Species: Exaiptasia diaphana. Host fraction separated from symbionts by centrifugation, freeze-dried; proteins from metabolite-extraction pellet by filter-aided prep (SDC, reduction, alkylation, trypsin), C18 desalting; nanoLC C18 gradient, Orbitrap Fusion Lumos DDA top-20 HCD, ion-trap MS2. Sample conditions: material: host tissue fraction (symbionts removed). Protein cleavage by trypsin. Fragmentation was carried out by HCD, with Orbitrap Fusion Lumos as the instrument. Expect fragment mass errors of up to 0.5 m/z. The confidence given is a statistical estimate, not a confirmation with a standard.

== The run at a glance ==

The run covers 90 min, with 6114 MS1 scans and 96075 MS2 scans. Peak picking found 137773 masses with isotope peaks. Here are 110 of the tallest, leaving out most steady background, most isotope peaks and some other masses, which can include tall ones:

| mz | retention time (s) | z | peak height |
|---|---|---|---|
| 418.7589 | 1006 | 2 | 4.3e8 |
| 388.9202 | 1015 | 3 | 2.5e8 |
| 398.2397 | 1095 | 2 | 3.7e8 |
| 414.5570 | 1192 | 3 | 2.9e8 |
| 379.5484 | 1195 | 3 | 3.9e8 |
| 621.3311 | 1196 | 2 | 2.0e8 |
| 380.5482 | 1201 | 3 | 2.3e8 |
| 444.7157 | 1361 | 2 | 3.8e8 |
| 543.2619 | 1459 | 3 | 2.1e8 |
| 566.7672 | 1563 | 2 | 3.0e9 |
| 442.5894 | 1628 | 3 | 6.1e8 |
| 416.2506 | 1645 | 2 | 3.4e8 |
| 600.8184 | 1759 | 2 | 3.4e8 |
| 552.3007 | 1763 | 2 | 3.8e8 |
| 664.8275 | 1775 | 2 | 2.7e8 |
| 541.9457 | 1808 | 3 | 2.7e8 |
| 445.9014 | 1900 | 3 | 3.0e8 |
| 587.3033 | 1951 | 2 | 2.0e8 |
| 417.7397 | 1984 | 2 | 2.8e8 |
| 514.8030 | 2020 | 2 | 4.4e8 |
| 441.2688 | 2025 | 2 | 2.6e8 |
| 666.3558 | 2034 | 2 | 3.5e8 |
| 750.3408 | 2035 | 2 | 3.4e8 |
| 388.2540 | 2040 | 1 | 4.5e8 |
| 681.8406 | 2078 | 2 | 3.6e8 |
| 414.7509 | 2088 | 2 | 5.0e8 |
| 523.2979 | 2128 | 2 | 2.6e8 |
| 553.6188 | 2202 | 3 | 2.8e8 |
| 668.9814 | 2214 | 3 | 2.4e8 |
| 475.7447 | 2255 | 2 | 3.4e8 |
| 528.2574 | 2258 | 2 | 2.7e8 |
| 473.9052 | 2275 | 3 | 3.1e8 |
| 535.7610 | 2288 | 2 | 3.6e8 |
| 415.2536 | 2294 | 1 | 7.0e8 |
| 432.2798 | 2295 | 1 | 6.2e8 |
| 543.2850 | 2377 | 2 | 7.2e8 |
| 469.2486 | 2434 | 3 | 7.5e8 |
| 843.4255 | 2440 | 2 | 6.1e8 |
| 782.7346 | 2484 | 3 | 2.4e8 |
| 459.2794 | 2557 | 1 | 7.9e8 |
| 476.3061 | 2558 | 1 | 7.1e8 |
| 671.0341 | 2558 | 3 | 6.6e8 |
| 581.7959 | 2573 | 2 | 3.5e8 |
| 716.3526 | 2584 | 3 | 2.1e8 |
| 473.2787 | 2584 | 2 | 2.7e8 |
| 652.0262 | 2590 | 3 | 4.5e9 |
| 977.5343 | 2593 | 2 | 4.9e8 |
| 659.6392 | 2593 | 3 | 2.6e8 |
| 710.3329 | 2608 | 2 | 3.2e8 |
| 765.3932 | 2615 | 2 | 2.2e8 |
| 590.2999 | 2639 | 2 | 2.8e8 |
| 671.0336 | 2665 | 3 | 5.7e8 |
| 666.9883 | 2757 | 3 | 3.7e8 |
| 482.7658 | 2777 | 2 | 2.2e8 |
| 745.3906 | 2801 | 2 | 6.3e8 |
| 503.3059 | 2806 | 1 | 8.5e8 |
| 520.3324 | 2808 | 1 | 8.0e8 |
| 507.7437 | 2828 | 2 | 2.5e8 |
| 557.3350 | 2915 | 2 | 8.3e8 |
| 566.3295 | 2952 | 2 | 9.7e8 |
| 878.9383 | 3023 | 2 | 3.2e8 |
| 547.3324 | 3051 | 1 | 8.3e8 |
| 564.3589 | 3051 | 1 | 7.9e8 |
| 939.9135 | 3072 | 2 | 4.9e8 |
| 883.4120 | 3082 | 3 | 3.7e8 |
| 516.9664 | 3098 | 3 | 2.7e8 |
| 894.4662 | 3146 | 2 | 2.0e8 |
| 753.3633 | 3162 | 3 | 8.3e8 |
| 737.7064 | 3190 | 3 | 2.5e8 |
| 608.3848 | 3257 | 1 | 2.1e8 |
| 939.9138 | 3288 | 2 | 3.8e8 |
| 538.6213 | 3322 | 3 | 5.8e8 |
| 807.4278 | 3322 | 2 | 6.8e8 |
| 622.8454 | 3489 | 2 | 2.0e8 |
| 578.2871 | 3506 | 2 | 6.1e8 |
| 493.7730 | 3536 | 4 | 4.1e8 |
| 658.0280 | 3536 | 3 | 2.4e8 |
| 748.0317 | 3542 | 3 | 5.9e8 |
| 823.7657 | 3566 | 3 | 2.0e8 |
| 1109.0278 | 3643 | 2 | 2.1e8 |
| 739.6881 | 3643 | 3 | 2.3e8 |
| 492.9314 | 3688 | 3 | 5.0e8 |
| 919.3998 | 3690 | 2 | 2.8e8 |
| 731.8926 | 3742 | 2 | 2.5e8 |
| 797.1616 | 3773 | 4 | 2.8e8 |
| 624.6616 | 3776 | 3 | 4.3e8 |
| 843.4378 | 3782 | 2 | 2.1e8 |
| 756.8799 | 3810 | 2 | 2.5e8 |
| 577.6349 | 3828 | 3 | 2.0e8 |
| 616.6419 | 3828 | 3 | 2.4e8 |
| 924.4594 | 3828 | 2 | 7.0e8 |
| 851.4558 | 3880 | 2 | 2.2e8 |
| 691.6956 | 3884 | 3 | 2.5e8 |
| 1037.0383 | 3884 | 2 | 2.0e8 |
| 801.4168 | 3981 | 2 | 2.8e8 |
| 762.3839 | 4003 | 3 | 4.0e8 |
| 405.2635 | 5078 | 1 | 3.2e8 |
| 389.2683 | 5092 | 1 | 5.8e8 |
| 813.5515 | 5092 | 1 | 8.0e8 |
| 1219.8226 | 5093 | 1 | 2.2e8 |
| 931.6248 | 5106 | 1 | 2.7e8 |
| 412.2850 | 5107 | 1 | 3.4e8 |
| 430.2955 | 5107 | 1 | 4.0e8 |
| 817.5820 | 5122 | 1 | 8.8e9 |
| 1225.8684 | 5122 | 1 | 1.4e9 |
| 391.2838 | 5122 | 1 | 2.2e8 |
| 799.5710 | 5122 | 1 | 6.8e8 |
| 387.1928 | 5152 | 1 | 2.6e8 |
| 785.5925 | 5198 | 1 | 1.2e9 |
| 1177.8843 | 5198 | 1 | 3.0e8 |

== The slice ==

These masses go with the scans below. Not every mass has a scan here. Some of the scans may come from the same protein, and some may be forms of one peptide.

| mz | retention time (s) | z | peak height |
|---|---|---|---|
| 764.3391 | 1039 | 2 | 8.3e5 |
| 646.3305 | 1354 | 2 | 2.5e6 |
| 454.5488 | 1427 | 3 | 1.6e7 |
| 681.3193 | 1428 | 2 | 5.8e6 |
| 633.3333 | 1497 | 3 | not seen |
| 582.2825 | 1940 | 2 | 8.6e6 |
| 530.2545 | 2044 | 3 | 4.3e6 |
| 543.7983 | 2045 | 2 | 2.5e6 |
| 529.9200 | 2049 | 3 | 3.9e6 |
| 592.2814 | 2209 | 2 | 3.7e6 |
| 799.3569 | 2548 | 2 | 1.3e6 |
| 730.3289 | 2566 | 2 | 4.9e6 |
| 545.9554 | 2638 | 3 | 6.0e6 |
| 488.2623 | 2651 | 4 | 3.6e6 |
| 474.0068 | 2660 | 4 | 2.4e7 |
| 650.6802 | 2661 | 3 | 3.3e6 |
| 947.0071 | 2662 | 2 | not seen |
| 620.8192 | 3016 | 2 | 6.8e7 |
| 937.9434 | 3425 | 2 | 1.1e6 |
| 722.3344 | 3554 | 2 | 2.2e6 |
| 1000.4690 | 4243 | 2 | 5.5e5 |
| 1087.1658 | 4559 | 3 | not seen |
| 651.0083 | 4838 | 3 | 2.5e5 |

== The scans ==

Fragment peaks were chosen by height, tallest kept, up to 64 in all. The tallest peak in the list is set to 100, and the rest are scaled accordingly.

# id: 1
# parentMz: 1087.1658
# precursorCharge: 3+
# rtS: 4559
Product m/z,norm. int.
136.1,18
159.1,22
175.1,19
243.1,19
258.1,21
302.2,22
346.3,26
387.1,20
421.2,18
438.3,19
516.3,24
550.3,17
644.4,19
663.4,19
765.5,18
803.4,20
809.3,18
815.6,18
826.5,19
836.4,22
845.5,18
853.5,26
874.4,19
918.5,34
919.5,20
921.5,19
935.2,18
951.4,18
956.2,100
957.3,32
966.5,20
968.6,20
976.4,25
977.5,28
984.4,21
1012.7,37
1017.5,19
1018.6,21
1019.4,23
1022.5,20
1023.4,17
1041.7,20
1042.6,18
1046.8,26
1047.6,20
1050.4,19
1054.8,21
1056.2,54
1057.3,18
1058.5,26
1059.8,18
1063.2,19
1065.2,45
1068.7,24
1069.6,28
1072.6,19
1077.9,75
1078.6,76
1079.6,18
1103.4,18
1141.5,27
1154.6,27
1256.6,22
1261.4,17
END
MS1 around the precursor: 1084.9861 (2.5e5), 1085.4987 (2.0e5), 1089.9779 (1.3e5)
Assignments: nothing assigned
Interpretation: unassigned

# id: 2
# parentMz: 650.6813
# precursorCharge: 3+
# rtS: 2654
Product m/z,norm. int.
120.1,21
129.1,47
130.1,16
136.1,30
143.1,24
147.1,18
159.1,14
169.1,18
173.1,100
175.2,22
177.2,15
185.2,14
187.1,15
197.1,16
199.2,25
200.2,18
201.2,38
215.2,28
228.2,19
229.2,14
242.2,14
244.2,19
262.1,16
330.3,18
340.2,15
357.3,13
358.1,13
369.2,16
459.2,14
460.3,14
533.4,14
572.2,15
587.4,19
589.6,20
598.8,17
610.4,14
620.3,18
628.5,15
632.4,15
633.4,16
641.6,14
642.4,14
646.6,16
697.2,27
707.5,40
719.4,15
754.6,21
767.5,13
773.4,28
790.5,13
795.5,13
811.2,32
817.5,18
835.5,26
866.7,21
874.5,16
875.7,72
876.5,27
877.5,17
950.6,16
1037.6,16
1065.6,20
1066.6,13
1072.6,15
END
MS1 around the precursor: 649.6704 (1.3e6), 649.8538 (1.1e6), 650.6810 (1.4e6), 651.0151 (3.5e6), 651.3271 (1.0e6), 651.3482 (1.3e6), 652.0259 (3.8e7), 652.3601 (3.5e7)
Assignments:
y1 +R: 175.2
y2 +H[Carbamidomethyl]: 369.2
y2^2+: 185.2
y4 +IQ: 610.4
y5 +P: 707.5
y6 +K: 835.5
y7 +D: 950.6
y8 +D: 1065.6
y8^2+: 533.4
y10^2+ +LL: 646.6
y11^2+ +T: 697.2
y12^2+ +D: 754.6
y13^2+ +L: 811.2
y14^2+ +E: 875.7
b2 +TV: 201.2
b3 +E: 330.3
a2: 173.1
y8 iso1: 1066.6
Interpretation: TVELDTLLDDKPIQH[Carbamidomethyl]R
Confidence in the match: 90%
Protein: Gelsolin-like domain-containing protein (A0A913XRI9)

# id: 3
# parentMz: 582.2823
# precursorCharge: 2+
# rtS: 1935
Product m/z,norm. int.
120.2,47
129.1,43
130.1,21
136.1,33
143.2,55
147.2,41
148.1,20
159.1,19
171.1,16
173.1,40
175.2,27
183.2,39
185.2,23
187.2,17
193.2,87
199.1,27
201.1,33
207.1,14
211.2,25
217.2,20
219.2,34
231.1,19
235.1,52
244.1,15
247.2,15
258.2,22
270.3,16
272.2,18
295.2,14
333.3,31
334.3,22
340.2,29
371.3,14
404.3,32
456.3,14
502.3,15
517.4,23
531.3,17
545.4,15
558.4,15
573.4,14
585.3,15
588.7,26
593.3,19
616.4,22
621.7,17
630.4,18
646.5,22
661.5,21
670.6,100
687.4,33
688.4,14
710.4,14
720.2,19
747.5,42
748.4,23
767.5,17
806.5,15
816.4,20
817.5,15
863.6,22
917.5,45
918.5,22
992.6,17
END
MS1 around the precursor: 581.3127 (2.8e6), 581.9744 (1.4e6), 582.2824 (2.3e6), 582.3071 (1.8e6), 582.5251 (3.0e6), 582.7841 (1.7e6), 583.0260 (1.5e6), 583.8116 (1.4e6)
Assignments:
y1 +K: 147.2
y2 +W: 333.3
y3 +A: 404.3
y4 +I: 517.4
y5 +E: 646.5
y6 +T: 747.5
b2 +ES: 217.2
y1-H2O: 129.1
b2-H2O: 199.1
b3-H2O: 270.3
parent-H2O^2+: 573.4
Imm-W: 159.1
y6 iso1: 748.4
Interpretation: ESAETEIAWK
Confidence in the match: 90%
Protein: Gelsolin-like domain-containing protein (A0A913XRI9)

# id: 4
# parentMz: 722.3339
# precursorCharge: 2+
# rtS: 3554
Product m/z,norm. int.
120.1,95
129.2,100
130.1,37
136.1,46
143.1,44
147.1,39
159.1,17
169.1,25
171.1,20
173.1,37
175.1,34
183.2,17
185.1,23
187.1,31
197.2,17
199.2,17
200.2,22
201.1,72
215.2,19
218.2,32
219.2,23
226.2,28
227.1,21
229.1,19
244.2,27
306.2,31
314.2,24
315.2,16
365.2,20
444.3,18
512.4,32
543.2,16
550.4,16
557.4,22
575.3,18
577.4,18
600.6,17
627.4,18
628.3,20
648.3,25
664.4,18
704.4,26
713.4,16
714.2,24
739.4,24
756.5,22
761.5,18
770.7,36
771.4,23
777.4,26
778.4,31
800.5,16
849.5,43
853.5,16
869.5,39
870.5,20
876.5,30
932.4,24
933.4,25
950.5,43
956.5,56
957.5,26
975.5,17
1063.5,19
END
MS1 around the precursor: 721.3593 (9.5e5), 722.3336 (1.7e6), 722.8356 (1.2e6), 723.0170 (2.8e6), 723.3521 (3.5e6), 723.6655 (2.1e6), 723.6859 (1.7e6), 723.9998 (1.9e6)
Assignments:
y1 +K: 147.1
y2 +A: 218.2
y3 +F: 365.2
y4 +F: 512.4
y5 +D: 627.4
y6 +E: 756.5
y7 +L: 869.5
y8 +S: 956.5
y10^2+ +DK: 600.6
b5: 575.3
b8 +LED: 932.4
y1-H2O: 129.2
y2-H2O: 200.2
y2-NH3: 201.1
y6-NH3: 739.4
b5-H2O: 557.4
parent-H2O^2+: 713.4
Imm-F: 120.1
y7 iso1: 870.5
y8 iso1: 957.5
Interpretation: [Acetyl]-SDDKSLEDFFAK
Confidence in the match: 99%
Protein: Protein CDV3 homolog (A0A913WUA4)

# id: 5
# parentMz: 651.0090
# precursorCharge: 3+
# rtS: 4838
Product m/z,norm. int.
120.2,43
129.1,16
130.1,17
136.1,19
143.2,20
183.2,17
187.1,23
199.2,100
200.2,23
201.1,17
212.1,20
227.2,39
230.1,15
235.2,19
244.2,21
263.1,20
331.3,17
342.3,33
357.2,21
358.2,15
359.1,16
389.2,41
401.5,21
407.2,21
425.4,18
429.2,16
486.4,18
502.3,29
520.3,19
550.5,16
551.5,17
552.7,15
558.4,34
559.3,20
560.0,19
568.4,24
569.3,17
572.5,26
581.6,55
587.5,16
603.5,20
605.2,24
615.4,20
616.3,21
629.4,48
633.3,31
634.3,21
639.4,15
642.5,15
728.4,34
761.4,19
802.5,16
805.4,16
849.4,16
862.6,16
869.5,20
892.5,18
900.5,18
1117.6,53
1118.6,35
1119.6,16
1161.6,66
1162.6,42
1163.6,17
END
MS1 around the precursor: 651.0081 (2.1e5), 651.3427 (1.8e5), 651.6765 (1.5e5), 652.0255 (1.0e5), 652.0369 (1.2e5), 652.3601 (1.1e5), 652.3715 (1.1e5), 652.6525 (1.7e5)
Assignments: nothing assigned
Interpretation: unknown

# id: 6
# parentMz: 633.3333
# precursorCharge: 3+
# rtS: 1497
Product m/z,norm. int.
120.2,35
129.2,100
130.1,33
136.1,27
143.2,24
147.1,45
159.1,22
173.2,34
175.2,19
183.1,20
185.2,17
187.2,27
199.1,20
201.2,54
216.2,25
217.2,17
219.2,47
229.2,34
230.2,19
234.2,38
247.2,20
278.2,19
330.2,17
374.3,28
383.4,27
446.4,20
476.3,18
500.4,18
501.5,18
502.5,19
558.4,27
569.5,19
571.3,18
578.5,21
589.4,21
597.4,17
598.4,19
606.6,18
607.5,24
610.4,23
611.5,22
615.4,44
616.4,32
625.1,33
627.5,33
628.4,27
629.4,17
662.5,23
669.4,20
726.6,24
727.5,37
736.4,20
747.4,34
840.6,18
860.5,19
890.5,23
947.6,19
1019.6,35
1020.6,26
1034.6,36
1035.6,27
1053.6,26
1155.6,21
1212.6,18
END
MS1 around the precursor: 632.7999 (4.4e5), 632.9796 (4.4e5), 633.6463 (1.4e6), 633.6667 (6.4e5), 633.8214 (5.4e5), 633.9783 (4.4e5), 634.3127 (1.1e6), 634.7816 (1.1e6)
Assignments:
y1 +K: 147.1
y2 +S: 234.2
y4 +VI: 446.4
y7 +DGE: 747.4
y8 +L: 860.5
y9 +S: 947.6
y10 +S: 1034.6
b7^2+: 383.4
b9^2+ +VS: 476.3
b13^2+: 662.5
y1-H2O: 129.2
y2-H2O: 216.2
y3-NH3: 330.2
y6-NH3: 615.4
b2-H2O: 199.1
b6-H2O: 610.4
y7^2+ or b7-H2O^2+: 374.3
y5-NH3 or y11-H2O^2+: 558.4
parent-H2O^3+: 627.5
y10 iso1: 1035.6
Interpretation: ESSKPVHVSSLDGEVISK
Confidence in the match: 99%
Protein: RCC1-like domain-containing protein (A0A913X036)

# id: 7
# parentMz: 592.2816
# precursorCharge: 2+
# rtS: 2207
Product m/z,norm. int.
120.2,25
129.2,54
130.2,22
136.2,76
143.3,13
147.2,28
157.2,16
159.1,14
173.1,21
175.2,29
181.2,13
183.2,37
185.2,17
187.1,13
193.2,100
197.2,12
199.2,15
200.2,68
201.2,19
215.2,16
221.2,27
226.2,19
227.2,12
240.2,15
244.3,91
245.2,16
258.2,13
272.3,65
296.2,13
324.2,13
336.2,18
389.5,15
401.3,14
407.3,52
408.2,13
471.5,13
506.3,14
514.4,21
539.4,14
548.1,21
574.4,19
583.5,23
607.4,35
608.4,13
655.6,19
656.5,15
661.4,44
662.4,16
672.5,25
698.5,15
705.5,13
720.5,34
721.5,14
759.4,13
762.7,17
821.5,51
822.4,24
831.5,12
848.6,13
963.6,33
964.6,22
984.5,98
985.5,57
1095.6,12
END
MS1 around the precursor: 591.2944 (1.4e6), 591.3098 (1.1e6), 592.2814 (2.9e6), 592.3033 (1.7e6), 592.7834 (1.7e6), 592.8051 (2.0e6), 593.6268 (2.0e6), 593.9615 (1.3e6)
Assignments:
y1 +R: 175.2
y2 +P: 272.3
y3 +E: 401.3
y4 +I: 514.4
y5 +F: 661.4
y6 +C[Carbamidomethyl]: 821.5
y7 +Y: 984.5
b2 +AQ: 200.2
y1-H2O: 157.2
y8-NH3: 1095.6
b2-NH3: 183.2
b4-NH3: 506.3
parent-H2O^2+: 583.5
Imm-F: 120.2
Imm-Y: 136.2
y5 iso1: 662.4
y6 iso1: 822.4
y7 iso1: 985.5
Interpretation: AQYC[Carbamidomethyl]FIEPR
Confidence in the match: 99%
Protein: ADAM 17-like protease (A0A913YTN9)

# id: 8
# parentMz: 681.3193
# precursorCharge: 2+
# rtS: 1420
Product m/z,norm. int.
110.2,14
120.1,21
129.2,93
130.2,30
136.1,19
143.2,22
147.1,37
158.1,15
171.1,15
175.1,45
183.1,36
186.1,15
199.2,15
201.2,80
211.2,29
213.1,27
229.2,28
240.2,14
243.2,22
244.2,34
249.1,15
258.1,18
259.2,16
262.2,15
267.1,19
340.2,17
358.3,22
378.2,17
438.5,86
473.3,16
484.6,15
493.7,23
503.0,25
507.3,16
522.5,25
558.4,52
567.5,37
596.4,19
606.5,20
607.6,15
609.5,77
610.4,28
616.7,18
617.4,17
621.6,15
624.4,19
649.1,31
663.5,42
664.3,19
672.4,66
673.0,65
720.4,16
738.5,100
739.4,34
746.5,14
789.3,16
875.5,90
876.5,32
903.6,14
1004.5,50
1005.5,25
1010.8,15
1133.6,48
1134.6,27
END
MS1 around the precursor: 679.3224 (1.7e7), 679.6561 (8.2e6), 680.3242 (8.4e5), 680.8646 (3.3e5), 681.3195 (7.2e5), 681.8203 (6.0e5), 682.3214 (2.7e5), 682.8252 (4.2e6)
Assignments:
y1 +R: 175.1
y4 +SLF: 522.5
y5 +S: 609.5
y6 +E: 738.5
y7 +H: 875.5
y7^2+: 438.5
y8 +E: 1004.5
y8^2+: 503.0
y9 +E: 1133.6
y9^2+: 567.5
b2 +EV: 229.2
b3 +E: 358.3
b5 +EH: 624.4
y6-H2O: 720.4
b2-H2O: 211.2
b3-H2O: 340.2
a2: 201.2
parent-H2O^2+: 672.4
Imm-H: 110.2
Imm-F: 120.1
y5 iso1: 610.4
y6 iso1: 739.4
y7 iso1: 876.5
y8 iso1: 1005.5
y9 iso1: 1134.6
Interpretation: EVEEHESSLFR
Confidence in the match: 99%
Protein: Gelsolin-like domain-containing protein (A0A913XRI9)

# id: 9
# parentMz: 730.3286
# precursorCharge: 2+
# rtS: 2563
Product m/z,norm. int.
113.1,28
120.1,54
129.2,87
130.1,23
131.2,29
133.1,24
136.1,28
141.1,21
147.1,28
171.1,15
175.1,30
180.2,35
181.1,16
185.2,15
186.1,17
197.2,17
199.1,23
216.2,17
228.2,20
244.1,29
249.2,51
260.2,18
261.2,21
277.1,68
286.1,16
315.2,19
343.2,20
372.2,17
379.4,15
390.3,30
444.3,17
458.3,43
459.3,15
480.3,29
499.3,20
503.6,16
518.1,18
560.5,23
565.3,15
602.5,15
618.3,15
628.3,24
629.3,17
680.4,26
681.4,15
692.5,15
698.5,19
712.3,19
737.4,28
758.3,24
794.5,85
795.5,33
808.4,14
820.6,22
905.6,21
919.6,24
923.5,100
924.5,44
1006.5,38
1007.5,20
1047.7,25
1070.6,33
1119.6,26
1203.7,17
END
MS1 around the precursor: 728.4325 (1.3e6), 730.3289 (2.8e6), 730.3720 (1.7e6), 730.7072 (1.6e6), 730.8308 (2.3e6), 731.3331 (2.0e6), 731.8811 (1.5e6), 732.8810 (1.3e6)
Assignments:
y1 +R: 175.1
y3 +GF: 379.4
y4 +T: 480.3
y6 +AE: 680.4
y7 +G: 737.4
y8 +G: 794.5
y9 +E: 923.5
y10 +M[Oxidation]: 1070.6
b2 +FE: 277.1
b3 +L: 390.3
b3-H2O: 372.2
a2: 249.2
y6 iso1: 681.4
y8 iso1: 795.5
y9 iso1: 924.5
Interpretation: FELM[Oxidation]EGGAETGFR
Confidence in the match: 99%
Protein: Gelsolin-like domain-containing protein (A0A913XRI9)

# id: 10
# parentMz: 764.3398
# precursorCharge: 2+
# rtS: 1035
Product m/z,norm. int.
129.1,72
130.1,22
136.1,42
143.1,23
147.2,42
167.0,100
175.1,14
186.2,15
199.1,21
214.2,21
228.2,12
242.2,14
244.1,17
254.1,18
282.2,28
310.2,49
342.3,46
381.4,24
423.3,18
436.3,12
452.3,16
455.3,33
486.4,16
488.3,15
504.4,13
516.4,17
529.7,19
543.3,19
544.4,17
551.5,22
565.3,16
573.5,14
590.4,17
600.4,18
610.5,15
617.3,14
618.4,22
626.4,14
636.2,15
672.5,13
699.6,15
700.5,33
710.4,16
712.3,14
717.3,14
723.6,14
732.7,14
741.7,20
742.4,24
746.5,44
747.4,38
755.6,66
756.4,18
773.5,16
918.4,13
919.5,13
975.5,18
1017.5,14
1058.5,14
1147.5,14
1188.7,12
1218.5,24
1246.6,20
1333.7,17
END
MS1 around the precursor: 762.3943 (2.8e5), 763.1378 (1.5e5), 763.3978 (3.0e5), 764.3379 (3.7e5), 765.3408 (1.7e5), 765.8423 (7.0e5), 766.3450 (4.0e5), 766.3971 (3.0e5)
Assignments:
y1 +K: 147.2
y2 +Y: 310.2
y3 +A: 381.4
y4 +A: 452.3
y6 +GT: 610.5
y7 +Y: 773.5
y9 +DE: 1017.5
y10^2+ +Q: 573.5
y11 +T: 1246.6
y12 +S: 1333.7
b2 +H[Carbamidomethyl]S: 282.2
b5 +TQD: 626.4
b7 +EY: 918.4
b8 +G: 975.5
b10 +TA: 1147.5
b11 +A: 1218.5
y1-H2O: 129.1
b9-H2O: 1058.5
a1: 167.0
a2: 254.1
parent-H2O^2+: 755.6
Imm-Y: 136.1
Interpretation: H[Carbamidomethyl]STQDEYGTAAYK
Confidence in the match: 65%
Other contenders: [Carbamidomethyl]-HSTQDEYGTAAYK 20%
Protein: Gelsolin-like domain-containing protein (A0A913XRI9)

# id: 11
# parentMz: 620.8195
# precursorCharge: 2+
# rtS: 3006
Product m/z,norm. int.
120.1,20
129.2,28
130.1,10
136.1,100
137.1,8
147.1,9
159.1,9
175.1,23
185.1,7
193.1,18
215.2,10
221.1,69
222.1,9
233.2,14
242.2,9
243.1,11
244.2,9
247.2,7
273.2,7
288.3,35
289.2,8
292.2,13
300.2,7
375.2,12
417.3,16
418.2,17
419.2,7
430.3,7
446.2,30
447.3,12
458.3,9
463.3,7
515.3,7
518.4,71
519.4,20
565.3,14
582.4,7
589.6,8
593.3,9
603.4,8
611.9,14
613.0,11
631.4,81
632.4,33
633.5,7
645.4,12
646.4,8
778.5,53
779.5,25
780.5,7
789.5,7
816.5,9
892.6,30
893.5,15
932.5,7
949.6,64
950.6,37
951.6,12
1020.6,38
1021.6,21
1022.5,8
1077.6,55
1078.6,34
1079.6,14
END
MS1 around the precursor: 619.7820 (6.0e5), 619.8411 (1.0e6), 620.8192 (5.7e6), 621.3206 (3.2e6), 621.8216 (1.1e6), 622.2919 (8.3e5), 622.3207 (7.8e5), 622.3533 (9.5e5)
Assignments:
y1 +R: 175.1
y2 +L: 288.3
y3 +E: 417.3
y4 +T: 518.4
y5 +I: 631.4
y6 +F: 778.5
y7 +N: 892.6
y8 +G: 949.6
y9 +A: 1020.6
y10 +G: 1077.6
b2 +YG: 221.1
b3 +A: 292.2
b5 +GN: 463.3
y8-NH3: 932.5
b5-NH3: 446.2
b6-NH3: 593.3
a2: 193.1
a6: 582.4
parent-H2O^2+: 611.9
Imm-F: 120.1
b5-NH3 iso1: 447.3
y4 iso1: 519.4
y5 iso1: 632.4
y6 iso1: 779.5
y7 iso1: 893.5
y8 iso1: 950.6
y9 iso1: 1021.6
y10 iso1: 1078.6
Interpretation: YGAGNFITELR
Confidence in the match: 99%
Protein: Gelsolin-like domain-containing protein (A0A913XRI9)

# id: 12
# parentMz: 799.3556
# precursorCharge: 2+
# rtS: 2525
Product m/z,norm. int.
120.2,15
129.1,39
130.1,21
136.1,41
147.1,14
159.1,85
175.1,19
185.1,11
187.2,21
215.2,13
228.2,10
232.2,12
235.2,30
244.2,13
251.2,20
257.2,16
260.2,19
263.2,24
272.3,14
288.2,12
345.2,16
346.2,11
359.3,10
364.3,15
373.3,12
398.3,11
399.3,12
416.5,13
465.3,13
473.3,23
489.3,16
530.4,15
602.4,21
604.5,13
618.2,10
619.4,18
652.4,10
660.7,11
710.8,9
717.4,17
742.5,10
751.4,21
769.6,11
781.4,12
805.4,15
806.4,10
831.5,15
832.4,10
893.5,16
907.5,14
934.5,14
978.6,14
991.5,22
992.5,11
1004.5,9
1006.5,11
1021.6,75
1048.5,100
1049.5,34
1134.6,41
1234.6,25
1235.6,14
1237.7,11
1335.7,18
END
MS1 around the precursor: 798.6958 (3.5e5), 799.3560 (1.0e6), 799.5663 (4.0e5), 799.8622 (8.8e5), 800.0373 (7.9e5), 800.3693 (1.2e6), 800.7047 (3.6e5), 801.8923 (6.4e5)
Assignments:
y1 +R: 175.1
y2 +G: 232.2
y3 +L: 345.2
y5 +GA: 473.3
y6 +E: 602.4
y7 +D: 717.4
y7^2+: 359.3
y8 +N: 831.5
y9 +C[Carbamidomethyl]: 991.5
y10 +G: 1048.5
y11 +W: 1234.6
y12 +T: 1335.7
b2 +VY: 263.2
b3 +T: 364.3
y2-NH3: 215.2
y4-H2O: 398.3
y4-NH3: 399.3
a2: 235.2
y8^2+ or y4: 416.5
Imm-Y: 136.1
Imm-W: 159.1
y8 iso1: 832.4
y9 iso1: 992.5
y10 iso1: 1049.5
y11 iso1: 1235.6
Interpretation: VYTWGC[Carbamidomethyl]NDEGALGR
Confidence in the match: 99%
Protein: RCC1-like domain-containing protein (A0A913X036)

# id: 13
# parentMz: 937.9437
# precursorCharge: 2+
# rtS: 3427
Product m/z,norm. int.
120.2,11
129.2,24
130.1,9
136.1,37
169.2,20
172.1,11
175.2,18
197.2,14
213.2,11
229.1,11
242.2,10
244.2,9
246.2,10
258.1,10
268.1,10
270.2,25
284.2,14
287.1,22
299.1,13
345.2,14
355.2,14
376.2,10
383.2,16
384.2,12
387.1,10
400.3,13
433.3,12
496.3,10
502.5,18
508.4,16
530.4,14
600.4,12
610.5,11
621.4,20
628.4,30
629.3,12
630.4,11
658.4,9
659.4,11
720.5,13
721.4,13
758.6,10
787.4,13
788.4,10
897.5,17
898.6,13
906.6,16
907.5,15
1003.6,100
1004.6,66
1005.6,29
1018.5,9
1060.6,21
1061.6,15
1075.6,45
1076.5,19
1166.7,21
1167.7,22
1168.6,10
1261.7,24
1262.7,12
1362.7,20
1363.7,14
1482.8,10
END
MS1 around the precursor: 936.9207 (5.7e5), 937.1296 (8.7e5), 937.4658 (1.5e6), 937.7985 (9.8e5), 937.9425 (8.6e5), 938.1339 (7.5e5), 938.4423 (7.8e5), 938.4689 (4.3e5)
Assignments:
y1 +R: 175.2
y3 +LG: 345.2
y5 +GQ: 530.4
y6 +Q: 658.4
y7 +E: 787.4
y9 +C[Carbamidomethyl]A: 1018.5
y10 +G: 1075.6
y11 +W: 1261.7
y12 +T: 1362.7
b2 +NG: 172.1
b3 +D: 287.1
b4 +L: 400.3
b3-NH3: 270.2
b4-NH3: 383.2
b5-NH3: 496.3
y10 iso1: 1076.5
y11 iso1: 1262.7
y12 iso1: 1363.7
Interpretation: NGDLLTWGC[Carbamidomethyl]AEQGQLGR
Confidence in the match: 99%
Protein: RCC1-like domain-containing protein (A0A913X036)

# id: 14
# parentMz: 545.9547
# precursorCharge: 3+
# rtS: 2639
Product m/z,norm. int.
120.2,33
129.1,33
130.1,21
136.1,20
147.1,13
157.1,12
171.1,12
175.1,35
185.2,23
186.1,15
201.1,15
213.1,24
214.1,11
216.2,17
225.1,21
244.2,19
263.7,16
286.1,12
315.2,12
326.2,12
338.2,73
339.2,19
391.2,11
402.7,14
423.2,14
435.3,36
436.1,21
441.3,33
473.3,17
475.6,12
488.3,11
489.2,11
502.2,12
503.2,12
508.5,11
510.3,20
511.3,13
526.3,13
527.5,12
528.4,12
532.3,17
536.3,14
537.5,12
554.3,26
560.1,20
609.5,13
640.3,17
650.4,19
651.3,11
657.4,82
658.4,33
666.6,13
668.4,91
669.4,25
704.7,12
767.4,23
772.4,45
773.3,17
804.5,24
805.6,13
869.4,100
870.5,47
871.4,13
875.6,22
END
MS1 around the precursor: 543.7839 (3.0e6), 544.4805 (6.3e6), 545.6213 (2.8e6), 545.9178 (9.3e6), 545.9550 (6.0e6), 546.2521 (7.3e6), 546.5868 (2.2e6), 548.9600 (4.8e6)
Assignments:
y1 +R: 175.1
y4 +AVK: 473.3
y6 +IA: 657.4
y7 +F: 804.5
y8 +A: 875.6
y10^2+ +NE: 560.1
y11^2+ +V: 609.5
y12^2+ +N: 666.6
y1-H2O: 157.1
b3-H2O or y2-NH3: 286.1
Imm-F: 120.2
y6 iso1: 658.4
y7 iso1: 805.6
Interpretation: DSTNVNEAFIAAVKR with an M+1 precursor
Confidence in the match: 99%
Protein: small monomeric GTPase (A0A913XI65)

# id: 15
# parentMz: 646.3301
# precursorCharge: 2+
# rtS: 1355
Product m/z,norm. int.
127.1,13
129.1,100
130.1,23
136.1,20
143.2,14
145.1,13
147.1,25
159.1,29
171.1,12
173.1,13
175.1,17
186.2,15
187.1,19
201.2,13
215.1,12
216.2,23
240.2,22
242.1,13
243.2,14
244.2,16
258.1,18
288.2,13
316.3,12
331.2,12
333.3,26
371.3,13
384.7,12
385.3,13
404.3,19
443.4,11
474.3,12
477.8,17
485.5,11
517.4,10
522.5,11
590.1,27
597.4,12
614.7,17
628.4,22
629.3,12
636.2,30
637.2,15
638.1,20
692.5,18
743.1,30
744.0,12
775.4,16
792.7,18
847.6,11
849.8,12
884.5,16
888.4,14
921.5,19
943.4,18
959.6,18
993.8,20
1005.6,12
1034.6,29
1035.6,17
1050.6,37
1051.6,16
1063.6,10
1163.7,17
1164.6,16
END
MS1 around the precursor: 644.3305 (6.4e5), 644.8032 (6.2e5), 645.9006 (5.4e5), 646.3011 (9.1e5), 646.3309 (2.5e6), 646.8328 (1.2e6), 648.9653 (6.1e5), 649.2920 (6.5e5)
Against scan 3, this peptide measures about 128.10 Da heavier. Shared peaks include scan 3's y1, y2, y3 and y4.
Assignments:
y1 +K: 147.1
y2 +W: 333.3
y3 +A: 404.3
y4 +I: 517.4
y8^2+: 474.3
y9 +S: 1034.6
y10 +E: 1163.7
b2 +KE: 258.1
b7: 775.4
b8 +I: 888.4
b9 +A: 959.6
y1-H2O: 129.1
b2-H2O: 240.2
y5-H2O or b6-H2O: 628.4
Imm-W: 159.1
y9 iso1: 1035.6
y10 iso1: 1164.6
Interpretation: KESAETEIAWK
Confidence in the match: 99%
Protein: Gelsolin-like domain-containing protein (A0A913XRI9)

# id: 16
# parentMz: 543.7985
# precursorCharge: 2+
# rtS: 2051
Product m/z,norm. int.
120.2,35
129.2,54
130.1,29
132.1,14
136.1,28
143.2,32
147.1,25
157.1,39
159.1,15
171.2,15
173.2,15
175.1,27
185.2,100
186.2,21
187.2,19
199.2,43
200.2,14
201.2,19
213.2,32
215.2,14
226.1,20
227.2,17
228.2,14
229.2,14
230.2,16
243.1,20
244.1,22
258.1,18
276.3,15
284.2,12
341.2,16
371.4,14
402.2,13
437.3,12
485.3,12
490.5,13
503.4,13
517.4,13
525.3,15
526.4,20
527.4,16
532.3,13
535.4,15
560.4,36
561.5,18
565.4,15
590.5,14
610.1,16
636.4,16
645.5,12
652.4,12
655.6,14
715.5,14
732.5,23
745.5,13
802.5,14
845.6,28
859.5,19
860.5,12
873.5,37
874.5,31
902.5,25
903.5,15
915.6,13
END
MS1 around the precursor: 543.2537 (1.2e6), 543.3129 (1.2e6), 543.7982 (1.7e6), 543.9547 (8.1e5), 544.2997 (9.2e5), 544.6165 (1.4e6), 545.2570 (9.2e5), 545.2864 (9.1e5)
Assignments:
y1 +R: 175.1
y2 +T: 276.3
y4 +NI: 503.4
y5 +G: 560.4
y8 +DNL: 902.5
b2 +AL: 185.2
a2: 157.1
y5 iso1: 561.5
y8 iso1: 903.5
Interpretation: ALDNLGNITR
Confidence in the match: 60%
Protein: Kinesin light chain (A0A913X5E2), if the peptide is right

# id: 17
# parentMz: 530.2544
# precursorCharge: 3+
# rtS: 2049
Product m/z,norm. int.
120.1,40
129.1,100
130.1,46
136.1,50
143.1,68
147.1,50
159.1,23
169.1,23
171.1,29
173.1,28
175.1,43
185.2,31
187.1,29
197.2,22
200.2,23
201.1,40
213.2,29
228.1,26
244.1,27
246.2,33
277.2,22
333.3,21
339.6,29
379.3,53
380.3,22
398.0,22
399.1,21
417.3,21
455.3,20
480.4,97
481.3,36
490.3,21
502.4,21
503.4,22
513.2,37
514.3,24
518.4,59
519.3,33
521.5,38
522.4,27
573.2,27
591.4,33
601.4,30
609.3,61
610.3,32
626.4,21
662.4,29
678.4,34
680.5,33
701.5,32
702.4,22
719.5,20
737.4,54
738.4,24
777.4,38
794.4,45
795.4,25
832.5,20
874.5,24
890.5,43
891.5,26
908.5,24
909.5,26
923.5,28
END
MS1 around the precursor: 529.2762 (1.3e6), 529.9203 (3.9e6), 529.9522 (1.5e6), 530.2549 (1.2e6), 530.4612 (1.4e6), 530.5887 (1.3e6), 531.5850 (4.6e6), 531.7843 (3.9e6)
Assignments:
y1 +R: 175.1
y3 +GF: 379.3
y4 +T: 480.4
y5 +E: 609.3
y6 +A: 680.5
y7 +G: 737.4
y9 +EG: 923.5
b4: 518.4
b5^2+ +M[Oxidation]: 333.3
b8 +EGG: 908.5
y6-H2O: 662.4
y7-H2O: 719.5
b7-H2O^2+: 417.3
y8^2+ or b6^2+: 398.0
b9^2+ or a4: 490.3
b6-NH3 or y8-NH3: 777.4
y8 or b6: 794.4
Imm-F: 120.1
y4 iso1: 481.3
y5 iso1: 610.3
y7 iso1: 738.4
Interpretation: KFELM[Oxidation]EGGAETGFR with an M+1 precursor
Confidence in the match: 99%
Protein: Gelsolin-like domain-containing protein (A0A913XRI9)

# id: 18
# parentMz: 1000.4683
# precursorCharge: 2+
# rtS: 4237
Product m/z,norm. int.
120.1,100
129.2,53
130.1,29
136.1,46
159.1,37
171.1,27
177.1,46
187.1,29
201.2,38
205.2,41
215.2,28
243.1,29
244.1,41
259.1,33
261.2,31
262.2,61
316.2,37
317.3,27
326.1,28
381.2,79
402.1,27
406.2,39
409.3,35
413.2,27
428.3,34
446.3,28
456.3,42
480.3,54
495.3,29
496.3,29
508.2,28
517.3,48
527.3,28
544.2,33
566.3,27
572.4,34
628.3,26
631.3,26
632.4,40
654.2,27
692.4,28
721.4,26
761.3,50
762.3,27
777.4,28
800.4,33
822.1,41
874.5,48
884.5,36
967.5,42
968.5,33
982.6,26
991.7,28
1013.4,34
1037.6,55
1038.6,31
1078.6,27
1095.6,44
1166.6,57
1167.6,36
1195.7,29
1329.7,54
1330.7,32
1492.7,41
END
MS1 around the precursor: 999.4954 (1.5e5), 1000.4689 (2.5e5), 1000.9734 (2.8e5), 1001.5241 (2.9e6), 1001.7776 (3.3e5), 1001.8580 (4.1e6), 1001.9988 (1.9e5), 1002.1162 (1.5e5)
Assignments:
y3 +VAK: 317.3
y4 +E: 446.3
y5 +A: 517.3
y6 +D: 632.4
y7 +E: 761.3
y8 +L: 874.5
y9 +Y: 1037.6
y10 +E: 1166.6
y11 +Y: 1329.7
y12 +Y: 1492.7
b2 +GF: 205.2
b3 +G: 262.2
b4 +F: 409.3
b5 +V: 508.2
y1-H2O: 129.2
b2-H2O: 187.1
b3-H2O: 244.1
a2: 177.1
a4: 381.2
a5: 480.3
parent-H2O^2+: 991.7
Imm-F: 120.1
Imm-Y: 136.1
y7 iso1: 762.3
y9 iso1: 1038.6
y10 iso1: 1167.6
y11 iso1: 1330.7
Interpretation: GFGFVYYEYLEDAEVAK
Confidence in the match: 99%
Protein: RRM domain-containing protein (A0A913WWF5)

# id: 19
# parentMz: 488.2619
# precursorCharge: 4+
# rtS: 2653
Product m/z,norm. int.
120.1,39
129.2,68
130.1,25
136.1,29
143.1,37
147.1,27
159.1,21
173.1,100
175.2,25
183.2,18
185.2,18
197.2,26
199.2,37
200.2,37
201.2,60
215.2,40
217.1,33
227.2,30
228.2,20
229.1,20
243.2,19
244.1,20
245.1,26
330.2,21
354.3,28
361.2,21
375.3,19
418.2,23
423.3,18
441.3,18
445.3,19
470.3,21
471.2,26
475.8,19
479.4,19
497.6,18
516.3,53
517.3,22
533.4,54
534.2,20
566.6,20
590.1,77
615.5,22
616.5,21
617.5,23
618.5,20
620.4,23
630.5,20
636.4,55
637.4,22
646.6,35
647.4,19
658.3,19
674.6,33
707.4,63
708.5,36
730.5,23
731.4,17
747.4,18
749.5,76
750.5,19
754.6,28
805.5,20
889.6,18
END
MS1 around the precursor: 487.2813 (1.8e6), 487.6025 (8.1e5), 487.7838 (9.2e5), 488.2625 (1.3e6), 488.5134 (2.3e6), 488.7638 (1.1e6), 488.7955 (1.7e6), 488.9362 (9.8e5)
The same neutral mass as scan 2, in a different charge state and at about the same time. The peaks in common include that scan's b2, b3, y1, y2^2+, y5, y8^2+, y10^2+ and y12^2+.
Assignments:
y1 +R: 175.2
y2^2+ +H[Carbamidomethyl]: 185.2
y5 +PIQ: 707.4
y5^2+: 354.3
y7^2+ +DK: 475.8
y8^2+ +D: 533.4
y9^2+ +L: 590.1
y10^2+ +L: 646.6
y12^2+ +DT: 754.6
b2 +TV: 201.2
b3 +E: 330.2
b2-H2O: 183.2
a2: 173.1
y5 iso1: 708.5
Interpretation: TVELDTLLDDKPIQH[Carbamidomethyl]R
Confidence in the match: 75%
Protein: Gelsolin-like domain-containing protein (A0A913XRI9), if the peptide is right

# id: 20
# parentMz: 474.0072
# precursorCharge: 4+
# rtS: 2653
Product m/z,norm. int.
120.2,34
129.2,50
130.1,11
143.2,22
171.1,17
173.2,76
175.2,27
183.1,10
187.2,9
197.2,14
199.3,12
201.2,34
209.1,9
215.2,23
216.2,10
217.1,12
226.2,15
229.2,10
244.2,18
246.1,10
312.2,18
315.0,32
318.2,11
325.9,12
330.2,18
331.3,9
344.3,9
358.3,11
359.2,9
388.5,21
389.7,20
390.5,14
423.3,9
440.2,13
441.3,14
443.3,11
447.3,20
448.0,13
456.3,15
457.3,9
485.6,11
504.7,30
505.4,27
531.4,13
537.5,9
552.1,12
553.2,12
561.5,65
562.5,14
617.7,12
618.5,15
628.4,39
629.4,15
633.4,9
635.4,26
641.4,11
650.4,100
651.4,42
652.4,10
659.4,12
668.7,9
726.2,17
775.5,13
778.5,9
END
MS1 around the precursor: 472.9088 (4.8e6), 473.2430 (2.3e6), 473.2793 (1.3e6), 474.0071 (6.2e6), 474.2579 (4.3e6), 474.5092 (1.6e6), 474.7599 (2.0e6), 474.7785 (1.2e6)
Relative to scan 2, this peptide measures about 57.02 Da lighter. Shared peaks include scan 2's b2, b3 and y1. Shifted by that mass, divided by the ion's charge: that scan's y2 to 312.2, y5 to 650.4, y6 to 778.5, y8^2+ to 504.7, y12^2+ to 726.2.
Assignments:
y1 +R: 175.2
y2 +H: 312.2
y3 +Q: 440.2
y5 +PI: 650.4
y5^2+: 325.9
y6 +K: 778.5
y8^2+ +DD: 504.7
y9^2+ +L: 561.5
y12^2+ +DTL: 726.2
b2 +TV: 201.2
b3 +E: 330.2
y3-NH3: 423.3
y5-NH3: 633.4
b2-H2O: 183.1
a2: 173.2
b4 or b8^2+: 443.3
b6 or y11-H2O^2+: 659.4
y5 iso1: 651.4
Interpretation: TVELDTLLDDKPIQHR
Confidence in the match: 99%
Protein: Gelsolin-like domain-containing protein (A0A913XRI9)

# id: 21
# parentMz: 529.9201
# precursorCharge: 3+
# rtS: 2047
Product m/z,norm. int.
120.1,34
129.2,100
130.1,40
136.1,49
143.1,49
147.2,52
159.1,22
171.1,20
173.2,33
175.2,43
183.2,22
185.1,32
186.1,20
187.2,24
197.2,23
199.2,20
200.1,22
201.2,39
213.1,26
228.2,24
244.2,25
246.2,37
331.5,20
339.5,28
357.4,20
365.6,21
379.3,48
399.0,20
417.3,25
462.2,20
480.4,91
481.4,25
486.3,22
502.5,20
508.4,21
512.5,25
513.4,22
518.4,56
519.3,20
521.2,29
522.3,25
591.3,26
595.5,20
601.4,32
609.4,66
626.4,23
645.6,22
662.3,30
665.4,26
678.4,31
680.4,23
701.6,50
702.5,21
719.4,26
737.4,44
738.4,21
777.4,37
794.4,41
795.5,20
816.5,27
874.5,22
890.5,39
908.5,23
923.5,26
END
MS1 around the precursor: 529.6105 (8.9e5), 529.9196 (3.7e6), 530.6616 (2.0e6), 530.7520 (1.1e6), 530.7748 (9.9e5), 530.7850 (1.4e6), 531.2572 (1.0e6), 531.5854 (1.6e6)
Compared with scan 9, this peptide measures about 128.10 Da heavier. The peaks in common include that scan's y1, y3, y4, y6, y7 and y9. Moved by the same mass: scan 9's b3 to 518.4 (b4 here).
Assignments:
y1 +R: 175.2
y3 +GF: 379.3
y4 +T: 480.4
y5 +E: 609.4
y6 +A: 680.4
y7 +G: 737.4
y9 +EG: 923.5
b4: 518.4
b5 +M[Oxidation]: 665.4
b8 +EGG: 908.5
y5-H2O: 591.3
y6-H2O: 662.3
y7-H2O: 719.4
b7-H2O^2+: 417.3
y9^2+ or y4-H2O: 462.2
b6-NH3 or y8-NH3: 777.4
y8 or b6: 794.4
Imm-F: 120.1
y4 iso1: 481.4
b4 iso1: 519.3
y7 iso1: 738.4
Interpretation: KFELM[Oxidation]EGGAETGFR
Confidence in the match: 99%
Protein: Gelsolin-like domain-containing protein (A0A913XRI9)

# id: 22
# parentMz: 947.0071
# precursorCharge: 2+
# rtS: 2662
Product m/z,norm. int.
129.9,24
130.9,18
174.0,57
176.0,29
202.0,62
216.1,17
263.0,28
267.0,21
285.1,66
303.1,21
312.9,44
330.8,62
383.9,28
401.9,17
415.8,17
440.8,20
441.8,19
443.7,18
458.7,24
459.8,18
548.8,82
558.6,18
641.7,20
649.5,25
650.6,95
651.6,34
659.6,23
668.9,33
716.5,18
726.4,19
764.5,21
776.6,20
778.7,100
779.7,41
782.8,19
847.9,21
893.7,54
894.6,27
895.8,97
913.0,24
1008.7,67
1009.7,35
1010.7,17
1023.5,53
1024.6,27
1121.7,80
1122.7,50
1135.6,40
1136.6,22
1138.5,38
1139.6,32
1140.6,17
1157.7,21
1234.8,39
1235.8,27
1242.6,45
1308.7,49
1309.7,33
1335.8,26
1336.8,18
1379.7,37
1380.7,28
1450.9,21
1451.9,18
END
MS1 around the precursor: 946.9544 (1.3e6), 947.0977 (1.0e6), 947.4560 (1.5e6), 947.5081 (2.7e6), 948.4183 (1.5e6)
Against scan 2, this peptide measures about 57.02 Da lighter. Moved by the same mass: that scan's y5 to 650.6, y6 to 778.7, y7 to 893.7, y8 to 1008.7.
Assignments:
y5: 650.6
y6 +K: 778.7
y7 +D: 893.7
y8 +D: 1008.7
y9 +L: 1121.7
y10 +L: 1234.8
y11 +T: 1335.8
y12 +D: 1450.9
y11-H2O^2+ or b6: 659.6
y13^2+ or b14-H2O^2+: 782.8
y5 iso1: 651.6
y6 iso1: 779.7
y7 iso1: 894.6
y8 iso1: 1009.7
y9 iso1: 1122.7
y10 iso1: 1235.8
y11 iso1: 1336.8
y12 iso1: 1451.9
Interpretation: TVELDTLLDDKPIQHR
Confidence in the match: 99%
Protein: Gelsolin-like domain-containing protein (A0A913XRI9)

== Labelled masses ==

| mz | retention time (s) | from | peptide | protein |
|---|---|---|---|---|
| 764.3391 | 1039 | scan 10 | H[Carbamidomethyl]STQDEYGTAAYK (site uncertain) | Gelsolin-like domain-containing protein (A0A913XRI9) |
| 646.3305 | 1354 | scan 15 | KESAETEIAWK | Gelsolin-like domain-containing protein (A0A913XRI9) |
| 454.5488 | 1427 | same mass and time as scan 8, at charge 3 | EVEEHESSLFR | Gelsolin-like domain-containing protein (A0A913XRI9) |
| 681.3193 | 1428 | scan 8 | EVEEHESSLFR | Gelsolin-like domain-containing protein (A0A913XRI9) |
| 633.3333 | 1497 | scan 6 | ESSKPVHVSSLDGEVISK | RCC1-like domain-containing protein (A0A913X036) |
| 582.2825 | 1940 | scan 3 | ESAETEIAWK | Gelsolin-like domain-containing protein (A0A913XRI9) |
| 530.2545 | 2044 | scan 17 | KFELM[Oxidation]EGGAETGFR with an M+1 precursor | Gelsolin-like domain-containing protein (A0A913XRI9) |
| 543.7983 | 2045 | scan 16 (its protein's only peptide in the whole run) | ALDNLGNITR (uncertain) | Kinesin light chain (A0A913X5E2), if the peptide is right (rests on one peptide) |
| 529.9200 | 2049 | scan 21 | KFELM[Oxidation]EGGAETGFR | Gelsolin-like domain-containing protein (A0A913XRI9) |
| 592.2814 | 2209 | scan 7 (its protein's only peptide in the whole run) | AQYC[Carbamidomethyl]FIEPR | ADAM 17-like protease (A0A913YTN9) (rests on one peptide) |
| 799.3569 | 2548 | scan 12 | VYTWGC[Carbamidomethyl]NDEGALGR | RCC1-like domain-containing protein (A0A913X036) |
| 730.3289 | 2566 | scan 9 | FELM[Oxidation]EGGAETGFR | Gelsolin-like domain-containing protein (A0A913XRI9) |
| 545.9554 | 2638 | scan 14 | DSTNVNEAFIAAVKR with an M+1 precursor | small monomeric GTPase (A0A913XI65) |
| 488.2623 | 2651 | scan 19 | TVELDTLLDDKPIQH[Carbamidomethyl]R (uncertain) | Gelsolin-like domain-containing protein (A0A913XRI9), if the peptide is right |
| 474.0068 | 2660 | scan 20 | TVELDTLLDDKPIQHR | Gelsolin-like domain-containing protein (A0A913XRI9) |
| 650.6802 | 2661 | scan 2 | TVELDTLLDDKPIQH[Carbamidomethyl]R | Gelsolin-like domain-containing protein (A0A913XRI9) |
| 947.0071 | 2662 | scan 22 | TVELDTLLDDKPIQHR | Gelsolin-like domain-containing protein (A0A913XRI9) |
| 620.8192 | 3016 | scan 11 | YGAGNFITELR | Gelsolin-like domain-containing protein (A0A913XRI9) |
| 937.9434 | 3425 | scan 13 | NGDLLTWGC[Carbamidomethyl]AEQGQLGR | RCC1-like domain-containing protein (A0A913X036) |
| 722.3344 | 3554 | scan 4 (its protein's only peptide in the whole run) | [Acetyl]-SDDKSLEDFFAK | Protein CDV3 homolog (A0A913WUA4) (rests on one peptide) |
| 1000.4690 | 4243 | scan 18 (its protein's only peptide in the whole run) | GFGFVYYEYLEDAEVAK | RRM domain-containing protein (A0A913WWF5) (rests on one peptide) |
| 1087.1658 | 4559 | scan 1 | unassigned | - |
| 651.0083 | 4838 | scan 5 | unassigned | - |

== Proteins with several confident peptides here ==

- Scans 2, 3, 8, 9, 10, 11, 15, 17, 20, 21 and 22: 8 peptides of Gelsolin-like domain-containing protein (A0A913XRI9). These scans cover residues 30-40, 100-139, 144-157 and 218-228 of its 271 residues. Scan 19 may belong here too.
- Scans 6, 12 and 13: 3 peptides of RCC1-like domain-containing protein (A0A913X036). These scans cover residues 97-110, 203-219 and 346-363 of its 438 residues.